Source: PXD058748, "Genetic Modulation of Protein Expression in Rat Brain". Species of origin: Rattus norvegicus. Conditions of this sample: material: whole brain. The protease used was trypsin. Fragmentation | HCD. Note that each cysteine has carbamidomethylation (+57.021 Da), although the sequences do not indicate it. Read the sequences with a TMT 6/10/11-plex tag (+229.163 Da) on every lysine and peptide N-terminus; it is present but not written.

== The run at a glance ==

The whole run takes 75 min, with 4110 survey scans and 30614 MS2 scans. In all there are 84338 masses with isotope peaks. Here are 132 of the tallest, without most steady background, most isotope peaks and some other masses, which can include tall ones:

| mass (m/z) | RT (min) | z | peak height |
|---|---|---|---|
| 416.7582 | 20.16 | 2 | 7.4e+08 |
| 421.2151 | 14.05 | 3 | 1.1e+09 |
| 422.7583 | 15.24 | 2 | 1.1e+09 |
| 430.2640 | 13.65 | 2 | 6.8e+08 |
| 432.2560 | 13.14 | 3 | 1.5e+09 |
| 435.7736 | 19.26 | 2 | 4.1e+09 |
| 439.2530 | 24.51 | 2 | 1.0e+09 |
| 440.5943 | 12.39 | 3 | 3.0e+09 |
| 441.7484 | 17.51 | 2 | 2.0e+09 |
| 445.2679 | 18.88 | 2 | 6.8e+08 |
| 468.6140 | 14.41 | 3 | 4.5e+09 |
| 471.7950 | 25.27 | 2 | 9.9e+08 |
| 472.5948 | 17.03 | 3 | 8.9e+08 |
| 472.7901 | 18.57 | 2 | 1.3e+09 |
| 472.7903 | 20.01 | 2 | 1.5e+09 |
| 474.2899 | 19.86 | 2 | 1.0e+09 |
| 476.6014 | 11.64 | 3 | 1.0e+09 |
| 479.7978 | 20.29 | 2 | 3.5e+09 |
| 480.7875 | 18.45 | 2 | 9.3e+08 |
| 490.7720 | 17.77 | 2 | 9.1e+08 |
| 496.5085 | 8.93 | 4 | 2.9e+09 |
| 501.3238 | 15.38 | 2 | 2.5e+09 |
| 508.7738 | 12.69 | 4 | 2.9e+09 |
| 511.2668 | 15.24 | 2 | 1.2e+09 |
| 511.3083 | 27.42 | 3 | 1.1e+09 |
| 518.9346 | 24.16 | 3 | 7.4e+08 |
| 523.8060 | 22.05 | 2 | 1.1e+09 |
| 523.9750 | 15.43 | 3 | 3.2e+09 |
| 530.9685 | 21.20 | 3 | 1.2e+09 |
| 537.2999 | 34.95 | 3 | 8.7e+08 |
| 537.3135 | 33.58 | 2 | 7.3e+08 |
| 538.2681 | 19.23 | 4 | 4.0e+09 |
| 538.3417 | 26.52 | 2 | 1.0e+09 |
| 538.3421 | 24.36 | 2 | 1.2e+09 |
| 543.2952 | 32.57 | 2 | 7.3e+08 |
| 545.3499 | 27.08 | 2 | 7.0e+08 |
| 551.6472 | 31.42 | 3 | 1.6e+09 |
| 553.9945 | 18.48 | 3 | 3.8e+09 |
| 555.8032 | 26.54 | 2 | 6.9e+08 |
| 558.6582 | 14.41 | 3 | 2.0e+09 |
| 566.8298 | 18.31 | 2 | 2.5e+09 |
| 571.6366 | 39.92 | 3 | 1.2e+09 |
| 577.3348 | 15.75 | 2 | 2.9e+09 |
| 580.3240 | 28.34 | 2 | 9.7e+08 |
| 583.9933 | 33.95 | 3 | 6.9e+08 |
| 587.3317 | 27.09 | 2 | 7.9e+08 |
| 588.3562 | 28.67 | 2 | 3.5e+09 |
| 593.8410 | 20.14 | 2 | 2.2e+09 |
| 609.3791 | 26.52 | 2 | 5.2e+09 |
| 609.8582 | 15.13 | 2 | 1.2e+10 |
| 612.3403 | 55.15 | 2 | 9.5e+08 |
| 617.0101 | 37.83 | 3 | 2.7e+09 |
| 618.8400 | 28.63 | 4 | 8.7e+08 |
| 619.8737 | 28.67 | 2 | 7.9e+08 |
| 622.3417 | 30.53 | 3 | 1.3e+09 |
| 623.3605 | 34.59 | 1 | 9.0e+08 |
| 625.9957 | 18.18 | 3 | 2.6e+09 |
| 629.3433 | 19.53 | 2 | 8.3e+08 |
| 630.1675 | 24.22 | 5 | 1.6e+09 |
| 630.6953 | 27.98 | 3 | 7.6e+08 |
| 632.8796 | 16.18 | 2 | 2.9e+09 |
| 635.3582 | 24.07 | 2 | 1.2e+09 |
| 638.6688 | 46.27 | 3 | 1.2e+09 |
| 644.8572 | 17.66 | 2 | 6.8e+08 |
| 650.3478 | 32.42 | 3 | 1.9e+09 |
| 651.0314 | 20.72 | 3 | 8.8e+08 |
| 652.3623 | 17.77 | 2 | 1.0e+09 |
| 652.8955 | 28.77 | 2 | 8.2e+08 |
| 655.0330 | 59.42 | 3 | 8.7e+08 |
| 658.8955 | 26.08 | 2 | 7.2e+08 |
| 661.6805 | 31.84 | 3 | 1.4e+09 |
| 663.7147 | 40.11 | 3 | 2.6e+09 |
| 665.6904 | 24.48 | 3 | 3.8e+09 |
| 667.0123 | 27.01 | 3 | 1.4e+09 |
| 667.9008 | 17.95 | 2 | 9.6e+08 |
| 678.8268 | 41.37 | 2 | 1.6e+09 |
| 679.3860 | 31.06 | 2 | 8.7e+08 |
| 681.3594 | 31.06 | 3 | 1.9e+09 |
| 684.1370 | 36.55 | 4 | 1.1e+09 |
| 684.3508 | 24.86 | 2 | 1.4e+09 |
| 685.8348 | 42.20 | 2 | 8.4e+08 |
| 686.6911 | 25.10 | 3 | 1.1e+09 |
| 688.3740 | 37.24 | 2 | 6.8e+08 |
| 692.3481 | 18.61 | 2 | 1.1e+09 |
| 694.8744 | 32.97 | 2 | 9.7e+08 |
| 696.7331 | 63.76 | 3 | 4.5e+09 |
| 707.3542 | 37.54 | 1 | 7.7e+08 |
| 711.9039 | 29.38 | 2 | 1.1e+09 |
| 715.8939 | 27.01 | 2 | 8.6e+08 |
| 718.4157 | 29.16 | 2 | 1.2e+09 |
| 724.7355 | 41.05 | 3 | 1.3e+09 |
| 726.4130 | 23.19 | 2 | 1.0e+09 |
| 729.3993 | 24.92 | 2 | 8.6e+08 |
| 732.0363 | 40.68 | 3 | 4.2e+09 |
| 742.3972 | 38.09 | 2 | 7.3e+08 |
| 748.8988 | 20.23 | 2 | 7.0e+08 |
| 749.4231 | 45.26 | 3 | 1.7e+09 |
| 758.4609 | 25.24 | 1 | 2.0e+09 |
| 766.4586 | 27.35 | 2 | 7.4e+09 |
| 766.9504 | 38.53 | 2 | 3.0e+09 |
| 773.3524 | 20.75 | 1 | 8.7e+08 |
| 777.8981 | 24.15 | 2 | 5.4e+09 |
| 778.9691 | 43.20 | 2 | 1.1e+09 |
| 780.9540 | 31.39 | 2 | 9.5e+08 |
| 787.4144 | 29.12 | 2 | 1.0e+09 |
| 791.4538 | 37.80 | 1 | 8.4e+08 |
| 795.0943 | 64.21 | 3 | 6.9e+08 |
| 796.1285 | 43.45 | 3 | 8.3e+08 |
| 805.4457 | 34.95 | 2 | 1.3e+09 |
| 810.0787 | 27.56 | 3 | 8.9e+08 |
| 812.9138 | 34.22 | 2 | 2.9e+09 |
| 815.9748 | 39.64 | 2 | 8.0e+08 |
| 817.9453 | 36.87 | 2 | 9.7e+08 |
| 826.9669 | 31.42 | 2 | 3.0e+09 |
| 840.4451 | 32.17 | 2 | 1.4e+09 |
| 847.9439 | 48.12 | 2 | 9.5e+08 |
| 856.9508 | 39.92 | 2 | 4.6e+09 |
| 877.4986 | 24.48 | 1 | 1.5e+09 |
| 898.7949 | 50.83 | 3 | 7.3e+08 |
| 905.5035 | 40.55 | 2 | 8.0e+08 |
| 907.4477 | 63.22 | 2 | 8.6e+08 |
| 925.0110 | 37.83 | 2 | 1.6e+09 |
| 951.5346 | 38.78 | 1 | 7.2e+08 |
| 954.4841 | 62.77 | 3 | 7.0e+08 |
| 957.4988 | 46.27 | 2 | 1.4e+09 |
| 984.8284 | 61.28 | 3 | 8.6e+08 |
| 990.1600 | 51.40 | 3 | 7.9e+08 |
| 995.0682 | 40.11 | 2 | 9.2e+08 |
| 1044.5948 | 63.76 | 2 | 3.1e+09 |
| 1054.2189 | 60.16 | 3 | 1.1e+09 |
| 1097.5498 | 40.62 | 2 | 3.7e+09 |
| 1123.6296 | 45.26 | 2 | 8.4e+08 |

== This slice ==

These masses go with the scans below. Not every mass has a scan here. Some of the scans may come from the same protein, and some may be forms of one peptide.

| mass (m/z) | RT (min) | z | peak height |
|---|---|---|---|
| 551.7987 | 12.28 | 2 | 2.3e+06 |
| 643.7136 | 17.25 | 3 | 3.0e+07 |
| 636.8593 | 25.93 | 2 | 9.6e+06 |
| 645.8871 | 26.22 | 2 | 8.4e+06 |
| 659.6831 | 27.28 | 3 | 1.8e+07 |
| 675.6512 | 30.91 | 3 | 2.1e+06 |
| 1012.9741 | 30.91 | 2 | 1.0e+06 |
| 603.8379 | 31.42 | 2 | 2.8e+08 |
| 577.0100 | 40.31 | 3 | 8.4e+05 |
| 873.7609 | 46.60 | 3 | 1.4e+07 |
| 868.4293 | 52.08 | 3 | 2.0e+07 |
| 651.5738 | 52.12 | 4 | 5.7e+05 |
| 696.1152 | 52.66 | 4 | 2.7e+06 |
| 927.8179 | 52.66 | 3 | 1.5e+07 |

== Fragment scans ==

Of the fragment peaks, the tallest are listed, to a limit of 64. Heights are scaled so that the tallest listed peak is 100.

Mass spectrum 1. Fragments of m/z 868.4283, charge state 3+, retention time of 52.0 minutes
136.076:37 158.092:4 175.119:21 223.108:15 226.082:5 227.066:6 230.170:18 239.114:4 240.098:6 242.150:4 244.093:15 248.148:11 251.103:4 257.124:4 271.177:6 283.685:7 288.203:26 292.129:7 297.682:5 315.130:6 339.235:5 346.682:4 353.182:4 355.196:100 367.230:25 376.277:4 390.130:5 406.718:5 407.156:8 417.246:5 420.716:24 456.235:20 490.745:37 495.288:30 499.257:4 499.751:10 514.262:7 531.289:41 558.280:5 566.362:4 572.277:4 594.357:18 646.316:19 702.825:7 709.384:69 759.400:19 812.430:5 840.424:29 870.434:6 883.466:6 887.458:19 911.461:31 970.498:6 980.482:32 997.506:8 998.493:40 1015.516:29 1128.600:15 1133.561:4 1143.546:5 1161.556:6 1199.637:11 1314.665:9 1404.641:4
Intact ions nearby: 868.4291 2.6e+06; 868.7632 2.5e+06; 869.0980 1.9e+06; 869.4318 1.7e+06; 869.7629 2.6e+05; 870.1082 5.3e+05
Peptide call: HQVDMASYQDAIQQLDNELR 99%
Explained peaks:
b4++	355.196
b4	709.384
y4	531.289
b7	998.493
imm(Y)	136.076
b7-H2O++	490.745
b7-H2O	980.482
b6	911.461
b2	495.288
y8	1015.516
b5	840.424
y2	288.203
b1	367.230
b5++	420.716
y1	175.119
b6++	456.235
y5	646.316
y6	759.400
y7	887.458
b3	594.357
cleaved tag	230.170
int. QD	244.093
y9	1128.600
int. SY-CO	223.108
y10	1199.637
b2++	248.148
b7++	499.751
y11	1314.665
int. YQD	407.156
y8-H2O	997.506
b10++	702.825
int. YQ	292.129
y4-NH3	514.262
y7-NH3	870.434
a7	970.498
a6	883.466
b8	1161.556
int. QDA	315.130
y2-NH3	271.177
b8-H2O	1143.546
a1	339.235
y3	417.246
a5	812.430
b3++	297.682
int. QQ	257.124
b10	1404.641
y1-NH3	158.092
b4-NH3++	346.682
int. SY	251.103
int. IQ	242.150
a8	1133.561
a3	566.362
y8-H2O++	499.257
b8-H2O++	572.277

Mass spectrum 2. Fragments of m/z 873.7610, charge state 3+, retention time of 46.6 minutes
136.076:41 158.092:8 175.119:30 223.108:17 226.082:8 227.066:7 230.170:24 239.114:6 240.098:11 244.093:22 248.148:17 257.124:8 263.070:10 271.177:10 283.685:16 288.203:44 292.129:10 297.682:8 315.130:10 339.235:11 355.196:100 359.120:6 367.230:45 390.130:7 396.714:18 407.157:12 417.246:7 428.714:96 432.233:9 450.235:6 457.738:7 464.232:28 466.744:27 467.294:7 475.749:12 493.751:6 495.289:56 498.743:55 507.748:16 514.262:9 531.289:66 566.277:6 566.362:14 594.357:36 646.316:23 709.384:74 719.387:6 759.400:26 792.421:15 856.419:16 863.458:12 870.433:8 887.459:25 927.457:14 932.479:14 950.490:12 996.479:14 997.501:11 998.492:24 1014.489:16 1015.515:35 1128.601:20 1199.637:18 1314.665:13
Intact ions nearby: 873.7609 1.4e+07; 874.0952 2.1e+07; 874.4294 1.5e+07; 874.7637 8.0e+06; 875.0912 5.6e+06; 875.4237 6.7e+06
Compared with scan 1, this peptide measures about 16.00 Da heavier. The peaks in common include scan 1's y4, y5, y6, y7, y8, y9, y10 and y11. Moved by the same mass, divided by the ion's charge: scan 1's b5 to 856.419, b5++ to 428.714, b6 to 927.457, b6++ to 464.232, b7 to 1014.489.
Peptide call: HQVDM(ox)ASYQDAIQQLDNELR 99%
Explained peaks:
b4++	355.196
b5++	428.714
b4	709.384
y4	531.289
b2	495.289
b7-H2O++	498.743
b1	367.230
y2	288.203
imm(Y)	136.076
b3	594.357
y8	1015.515
y1	175.119
b6++	464.232
y6	759.400
y7	887.459
cleaved tag	230.170
y8-NH3	998.492
y5	646.316
int. QD	244.093
y9	1128.601
y10	1199.637
b2++	248.148
b5	856.419
b7++	507.748
b7	1014.489
b5-CH4SO	792.421
b6	927.457
b7-H2O	996.479
a3	566.362
y11	1314.665
b7-CH4SO	950.490
b6-CH4SO	863.458
int. YQD	407.157
y8-H2O	997.501
a1	339.235
int. QDA	315.130
y2-NH3	271.177
int. YQ	292.129
int. DM(ox)	263.070
y4-NH3	514.262
int. QQ	257.124
y7-NH3	870.433
y1-NH3	158.092
b3++	297.682
a2	467.294
y3	417.246
int. DNE	359.120

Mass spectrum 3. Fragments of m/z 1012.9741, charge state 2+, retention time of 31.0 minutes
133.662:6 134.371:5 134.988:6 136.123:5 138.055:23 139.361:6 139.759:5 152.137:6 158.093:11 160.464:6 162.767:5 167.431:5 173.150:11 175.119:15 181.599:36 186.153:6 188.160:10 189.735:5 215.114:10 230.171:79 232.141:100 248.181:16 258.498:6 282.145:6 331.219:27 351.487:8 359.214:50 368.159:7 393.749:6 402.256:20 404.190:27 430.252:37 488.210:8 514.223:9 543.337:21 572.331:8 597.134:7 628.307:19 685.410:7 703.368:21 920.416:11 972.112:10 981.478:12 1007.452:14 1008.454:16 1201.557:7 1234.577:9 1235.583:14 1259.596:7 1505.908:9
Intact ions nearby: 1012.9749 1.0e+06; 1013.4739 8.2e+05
Peptide call: EALCGCSINVPTM(ox)DGR 99%
Explained peaks:
y2	232.141
cleaved tag	230.171
b1	359.214
b2	430.252
a1	331.219
b4	703.368
b3	543.337
a2	402.256
y6-CH4SO	628.307
b7 isotope	1008.454
y1	175.119
b7	1007.452
b6	920.416
y1-NH3	158.093
y2-NH3	215.114
b9	1234.577

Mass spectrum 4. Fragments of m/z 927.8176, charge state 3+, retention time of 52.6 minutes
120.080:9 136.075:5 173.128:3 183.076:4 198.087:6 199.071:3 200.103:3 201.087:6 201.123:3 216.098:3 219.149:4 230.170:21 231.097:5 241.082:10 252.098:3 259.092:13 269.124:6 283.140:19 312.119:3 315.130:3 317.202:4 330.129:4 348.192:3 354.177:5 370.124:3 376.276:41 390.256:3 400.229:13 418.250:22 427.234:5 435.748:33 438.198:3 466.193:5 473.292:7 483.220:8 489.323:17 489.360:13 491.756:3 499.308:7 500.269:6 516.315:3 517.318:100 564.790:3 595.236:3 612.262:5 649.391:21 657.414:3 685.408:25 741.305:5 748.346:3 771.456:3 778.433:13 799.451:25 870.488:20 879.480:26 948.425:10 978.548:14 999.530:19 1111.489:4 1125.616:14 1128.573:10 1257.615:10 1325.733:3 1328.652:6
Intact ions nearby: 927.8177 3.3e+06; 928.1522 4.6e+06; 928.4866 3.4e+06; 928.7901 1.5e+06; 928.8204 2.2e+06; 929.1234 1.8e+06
Peptide call: STVPANAEEEAQSLFVTECIK 99%
Explained peaks:
b3	517.318
y1	376.276
y5	879.480
b6	799.451
b5	685.408
b2	418.250
y3	649.391
cleaved tag	230.170
b7	870.488
b8	999.530
int. PAN	283.140
a3	489.323
y6	978.548
y7	1125.616
y2	489.360
y4	778.433
int. EE	259.092
int. EE-H2O	241.082
b10	1257.615
b9	1128.573
imm(F)	120.080
int. PANAE	483.220
b3-H2O	499.308
int. AE	201.087
int. QS-H2O	198.087
b11	1328.652
int. PANAEE	612.262
int. PANA	354.177
int. TE	231.097
b1	317.202
int. AEE	330.129
int. AE-H2O	183.076
int. AQ	200.103
int. AEE-H2O	312.119
int. TV	201.123
int. TV-CO	173.128
a2	390.256
y9	1325.733
int. SLF	348.192
a6	771.456
a5	657.414
int. NAE	315.130
int. QS	216.098

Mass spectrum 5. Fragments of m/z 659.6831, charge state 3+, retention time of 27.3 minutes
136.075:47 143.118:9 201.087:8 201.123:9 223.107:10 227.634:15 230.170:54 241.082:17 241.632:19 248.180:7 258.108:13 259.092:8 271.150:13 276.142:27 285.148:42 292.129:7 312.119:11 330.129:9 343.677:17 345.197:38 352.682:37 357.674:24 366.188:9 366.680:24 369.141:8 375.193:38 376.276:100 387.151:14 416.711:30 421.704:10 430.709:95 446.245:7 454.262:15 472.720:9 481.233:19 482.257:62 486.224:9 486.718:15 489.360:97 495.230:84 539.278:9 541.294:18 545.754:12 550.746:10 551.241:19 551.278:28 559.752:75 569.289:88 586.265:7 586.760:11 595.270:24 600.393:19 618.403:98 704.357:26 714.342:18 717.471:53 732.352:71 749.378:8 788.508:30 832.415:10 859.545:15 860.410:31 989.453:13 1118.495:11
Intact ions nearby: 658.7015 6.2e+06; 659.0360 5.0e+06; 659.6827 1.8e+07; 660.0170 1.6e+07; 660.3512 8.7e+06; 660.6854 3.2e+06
Peptide call: DHSYQEEAAVELK 99%
Explained peaks:
y1	376.276
y3	618.403
y2	489.360
b5++	430.709
b3	569.289
b6++	495.230
b7++	559.752
b4	732.352
b2	482.257
cleaved tag	230.170
y4	717.471
imm(Y)	136.075
b3++	285.148
b1	345.197
b5	860.410
y5	788.508
b3-H2O	551.278
b3-H2O++	276.142
a4	704.357
b8++	595.270
b4++	366.680
b4-H2O++	357.674
y3-H2O	600.393
b2++	241.632
b7-NH3++	551.241
b4-H2O	714.342
a3	541.294
int. EE-H2O	241.082
b6-NH3++	486.718
y6	859.545
a2	454.262
int. QEE	387.151
b6	989.453
int. QE	258.108
int. EEA-H2O	312.119
b8-NH3++	586.760
b7	1118.495
b5-H2O++	421.704
b7-H2O++	550.746
a5	832.415
b6-H2O++	486.224
int. EEA	330.129
int. QEE-H2O	369.141
int. EA	201.087
int. EE	259.092
b8-H2O++	586.265
int. YQ	292.129

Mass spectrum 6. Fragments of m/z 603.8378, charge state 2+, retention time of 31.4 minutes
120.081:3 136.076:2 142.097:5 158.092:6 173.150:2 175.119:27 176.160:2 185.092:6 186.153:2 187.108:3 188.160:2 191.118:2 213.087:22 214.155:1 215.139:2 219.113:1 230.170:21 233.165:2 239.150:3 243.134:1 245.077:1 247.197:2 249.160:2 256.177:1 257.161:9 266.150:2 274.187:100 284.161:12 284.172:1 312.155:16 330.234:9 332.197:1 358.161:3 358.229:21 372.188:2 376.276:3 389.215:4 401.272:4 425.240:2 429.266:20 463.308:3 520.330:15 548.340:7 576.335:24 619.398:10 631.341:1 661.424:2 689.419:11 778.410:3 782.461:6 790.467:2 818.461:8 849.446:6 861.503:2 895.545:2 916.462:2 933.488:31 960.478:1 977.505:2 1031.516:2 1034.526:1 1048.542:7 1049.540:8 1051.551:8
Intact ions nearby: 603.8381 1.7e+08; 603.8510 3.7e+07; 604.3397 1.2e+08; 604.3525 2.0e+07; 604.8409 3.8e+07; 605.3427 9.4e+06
Peptide call: QAFLEDVR 99%
Explained peaks:
y2	274.187
b6	933.488
y1	175.119
b3	576.335
b1	358.229
cleaved tag	230.170
b2	429.266
b4	689.419
a1	330.234
y2-NH3	257.161
b5	818.461
a3	548.340
y1-NH3	158.092
y7	849.446
a2	401.272
y3	389.215
int. LED	358.161
imm(F)	120.081
y6	778.410
a4	661.424
a5	790.467
int. LE-CO	215.139
y3-NH3	372.188
b6-NH3	916.462
int. AF-CO	191.118
int. LE	243.134
y2-H2O	256.177
y5	631.341
int. AF	219.113
int. ED	245.077
int. AFL	332.197

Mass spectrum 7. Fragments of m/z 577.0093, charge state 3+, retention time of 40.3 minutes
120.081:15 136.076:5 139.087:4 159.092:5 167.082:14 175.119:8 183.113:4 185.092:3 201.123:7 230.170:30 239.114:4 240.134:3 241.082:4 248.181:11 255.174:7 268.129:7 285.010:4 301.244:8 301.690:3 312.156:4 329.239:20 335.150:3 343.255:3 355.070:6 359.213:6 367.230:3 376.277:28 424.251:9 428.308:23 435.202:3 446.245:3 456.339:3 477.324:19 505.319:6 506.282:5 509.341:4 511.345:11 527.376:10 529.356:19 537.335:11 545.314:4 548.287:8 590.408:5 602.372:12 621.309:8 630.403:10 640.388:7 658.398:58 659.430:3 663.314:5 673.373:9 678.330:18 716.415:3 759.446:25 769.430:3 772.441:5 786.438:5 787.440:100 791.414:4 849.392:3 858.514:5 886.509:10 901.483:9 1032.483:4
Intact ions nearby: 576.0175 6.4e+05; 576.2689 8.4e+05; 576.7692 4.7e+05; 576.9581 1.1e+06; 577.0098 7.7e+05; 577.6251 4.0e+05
Peptide call: DTVQVELIPEK 90%
Explained peaks:
cleaved tag	230.170
y1	376.277
y3	602.372
b6	901.483
b4	673.373
y2	505.319
b5	772.441
b3	545.314
b2	446.245
y3++	301.690

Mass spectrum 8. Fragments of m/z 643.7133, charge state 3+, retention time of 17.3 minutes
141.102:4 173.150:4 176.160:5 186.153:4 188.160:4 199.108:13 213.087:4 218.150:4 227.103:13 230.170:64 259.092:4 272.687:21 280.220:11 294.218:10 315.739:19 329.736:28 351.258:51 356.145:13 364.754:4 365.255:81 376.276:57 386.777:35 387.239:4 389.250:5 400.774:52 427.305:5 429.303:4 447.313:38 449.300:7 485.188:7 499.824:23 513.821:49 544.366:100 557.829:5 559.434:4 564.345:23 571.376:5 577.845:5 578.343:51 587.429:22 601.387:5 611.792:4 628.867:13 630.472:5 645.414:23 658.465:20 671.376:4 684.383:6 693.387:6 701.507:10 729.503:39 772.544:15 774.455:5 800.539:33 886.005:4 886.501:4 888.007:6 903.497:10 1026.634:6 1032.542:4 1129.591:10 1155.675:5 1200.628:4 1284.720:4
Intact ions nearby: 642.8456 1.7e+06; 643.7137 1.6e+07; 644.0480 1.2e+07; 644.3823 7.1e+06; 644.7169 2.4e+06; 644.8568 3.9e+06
Peptide call: KAAAPEEETPAK 99%
Explained peaks:
y3	544.366
b3++	365.255
cleaved tag	230.170
y1	376.276
b4++	400.774
b7++	578.343
b6++	513.821
b3	729.503
y2	447.313
b4	800.539
b2++	329.736
y4	645.414
b1	587.429
y3++	272.687
b2	658.465
a4	772.544
int. PEE	356.145
int. TP	199.108
int. PE	227.103
y8	1129.591
b1++	294.218
a3	701.507
y6	903.497
b5++	449.300
int. PEEE	485.188
b6	1026.634
b9++	693.387
b9-H2O++	684.383
y5	774.455
b7	1155.675
a2	630.472
y2-H2O	429.303
a1	559.434
int. EE	259.092
y7	1032.542
b8	1284.720
y9	1200.628

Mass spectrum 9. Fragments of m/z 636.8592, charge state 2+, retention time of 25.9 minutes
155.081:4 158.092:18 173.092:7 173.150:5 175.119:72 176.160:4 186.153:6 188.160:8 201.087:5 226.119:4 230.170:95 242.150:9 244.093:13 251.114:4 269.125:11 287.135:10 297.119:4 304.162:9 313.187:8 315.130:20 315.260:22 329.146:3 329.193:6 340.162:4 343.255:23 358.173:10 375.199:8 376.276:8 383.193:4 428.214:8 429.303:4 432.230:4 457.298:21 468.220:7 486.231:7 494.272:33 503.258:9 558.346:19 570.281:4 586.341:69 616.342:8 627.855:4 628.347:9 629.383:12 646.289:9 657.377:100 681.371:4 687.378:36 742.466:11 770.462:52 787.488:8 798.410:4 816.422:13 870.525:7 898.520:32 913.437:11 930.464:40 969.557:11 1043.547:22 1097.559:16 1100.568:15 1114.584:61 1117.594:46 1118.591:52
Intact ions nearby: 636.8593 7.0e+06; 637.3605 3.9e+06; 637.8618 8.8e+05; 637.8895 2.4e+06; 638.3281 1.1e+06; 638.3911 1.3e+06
Peptide call: LNEALQAER 99%
Explained peaks:
b4	657.377
cleaved tag	230.170
y1	175.119
b3	586.341
b5	770.462
y8	930.464
y6	687.378
b6	898.520
b1	343.255
a1	315.260
b2	457.298
int. NEA	315.130
a3	558.346
y1-NH3	158.092
int. NE	244.093
y7	816.422
a4	629.383
b7	969.557
a5	742.466
y8-NH3	913.437
y3-NH3	358.173
y2-NH3	287.135
precursor-NH3++	628.347
y2	304.162
int. LQ	242.150
y4	503.258
y5	616.342
y3	375.199
int. NEAL	428.214
int. ALQ	313.187
a6	870.525
int. EA-CO	173.092
y4-NH3	486.231
int. EA	201.087
a2	429.303
precursor-H2O++	627.855
int. NEA-H2O	297.119
y7-H2O	798.410
int. QAE	329.146

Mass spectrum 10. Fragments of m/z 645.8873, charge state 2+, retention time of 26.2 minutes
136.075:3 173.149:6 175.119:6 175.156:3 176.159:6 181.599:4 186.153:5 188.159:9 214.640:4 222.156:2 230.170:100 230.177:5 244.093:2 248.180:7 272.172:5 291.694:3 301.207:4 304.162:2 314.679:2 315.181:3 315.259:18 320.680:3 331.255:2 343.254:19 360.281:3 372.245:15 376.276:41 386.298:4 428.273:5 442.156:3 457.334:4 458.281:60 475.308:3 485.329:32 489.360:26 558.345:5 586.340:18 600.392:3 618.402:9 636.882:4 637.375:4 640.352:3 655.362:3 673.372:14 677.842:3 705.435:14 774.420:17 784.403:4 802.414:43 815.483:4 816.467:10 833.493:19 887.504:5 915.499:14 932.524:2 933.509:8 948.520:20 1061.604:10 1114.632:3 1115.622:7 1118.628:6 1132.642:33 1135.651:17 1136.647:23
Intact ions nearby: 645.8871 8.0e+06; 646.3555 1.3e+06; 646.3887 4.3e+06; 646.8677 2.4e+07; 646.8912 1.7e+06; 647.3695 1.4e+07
Peptide call: LDQSEIK 99%
Explained peaks:
cleaved tag	230.170
b2	458.281
b5	802.414
y1	376.276
y2	489.360
y6	948.520
y5	833.493
b1	343.254
a1	315.259
b3	586.340
a5	774.420
y4	705.435
b4	673.372
b6	915.499
y5-NH3	816.467
y3	618.402
a6	887.504
a3	558.345
precursor-H2O++	636.882
precursor-NH3++	637.375
b5-H2O	784.403
y5-H2O	815.483
b4-H2O	655.362
y3-H2O	600.392
int. DQ	244.093

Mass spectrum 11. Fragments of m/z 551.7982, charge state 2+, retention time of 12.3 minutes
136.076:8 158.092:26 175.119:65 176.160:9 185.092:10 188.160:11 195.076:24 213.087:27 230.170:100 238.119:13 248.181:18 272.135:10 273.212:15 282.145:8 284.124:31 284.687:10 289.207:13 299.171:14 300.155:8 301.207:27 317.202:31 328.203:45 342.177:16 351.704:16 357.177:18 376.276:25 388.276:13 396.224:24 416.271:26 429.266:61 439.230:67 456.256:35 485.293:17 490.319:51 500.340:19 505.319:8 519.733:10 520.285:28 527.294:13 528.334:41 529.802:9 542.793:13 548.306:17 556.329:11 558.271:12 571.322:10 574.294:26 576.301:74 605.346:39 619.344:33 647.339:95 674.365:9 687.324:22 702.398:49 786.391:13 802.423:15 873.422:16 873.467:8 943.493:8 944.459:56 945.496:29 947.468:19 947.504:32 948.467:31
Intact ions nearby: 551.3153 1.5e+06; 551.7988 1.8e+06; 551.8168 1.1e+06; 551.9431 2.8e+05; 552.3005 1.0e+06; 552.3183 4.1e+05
Peptide call: SVCAPPSR 98%
Explained peaks:
cleaved tag	230.170
b4	647.339
b3	576.301
y4-NH3	439.230
y1	175.119
y4	456.256
a4	619.344
b1	317.202
y1-NH3	158.092
b2	416.271
y6	687.324
a3	548.306
y3-NH3	342.177
y5	527.294
a1	289.207
y7	786.391
a2	388.276
precursor-H2O++	542.793
int. PPS	282.145

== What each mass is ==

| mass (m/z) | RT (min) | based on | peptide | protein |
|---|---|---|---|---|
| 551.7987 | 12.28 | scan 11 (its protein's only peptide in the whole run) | SVCAPPSR | Nup210 (rests on one peptide) |
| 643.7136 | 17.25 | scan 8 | KAAAPEEETPAK | Nefh |
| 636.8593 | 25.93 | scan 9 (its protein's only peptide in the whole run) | LNEALQAER | Pde4dip (rests on one peptide) |
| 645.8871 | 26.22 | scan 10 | LDQSEIK | Dock9 |
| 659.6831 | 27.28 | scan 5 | DHSYQEEAAVELK | Mog |
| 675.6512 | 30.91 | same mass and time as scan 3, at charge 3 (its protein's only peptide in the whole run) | EALCGCSINVPTM(ox)DGR | Dnajb4 (rests on one peptide) |
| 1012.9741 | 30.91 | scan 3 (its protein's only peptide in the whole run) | EALCGCSINVPTM(ox)DGR | Dnajb4 (rests on one peptide) |
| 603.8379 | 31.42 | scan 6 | QAFLEDVR | Pgd |
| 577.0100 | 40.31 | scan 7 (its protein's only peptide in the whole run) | DTVQVELIPEK | Snx8 (rests on one peptide) |
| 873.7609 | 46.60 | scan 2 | HQVDM(ox)ASYQDAIQQLDNELR | Nefh |
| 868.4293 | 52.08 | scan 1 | HQVDMASYQDAIQQLDNELR | Nefh |
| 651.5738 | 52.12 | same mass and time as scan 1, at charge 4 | HQVDMASYQDAIQQLDNELR | Nefh |
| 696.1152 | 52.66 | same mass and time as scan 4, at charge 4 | STVPANAEEEAQSLFVTECIK | Dock9 |
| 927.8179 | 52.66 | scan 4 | STVPANAEEEAQSLFVTECIK | Dock9 |

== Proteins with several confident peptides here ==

- Scans 1, 2 and 8: 2 peptides of Neurofilament heavy polypeptide (Nefh, P16884). These scans cover residues 349-368 and 950-961 of its 1072 residues.
- Scans 4 and 10: 2 peptides of Dedicator of cytokinesis 9 (Dock9, F1LSM8). These scans cover residues 94-114 and 1292-1298 of its 2116 residues.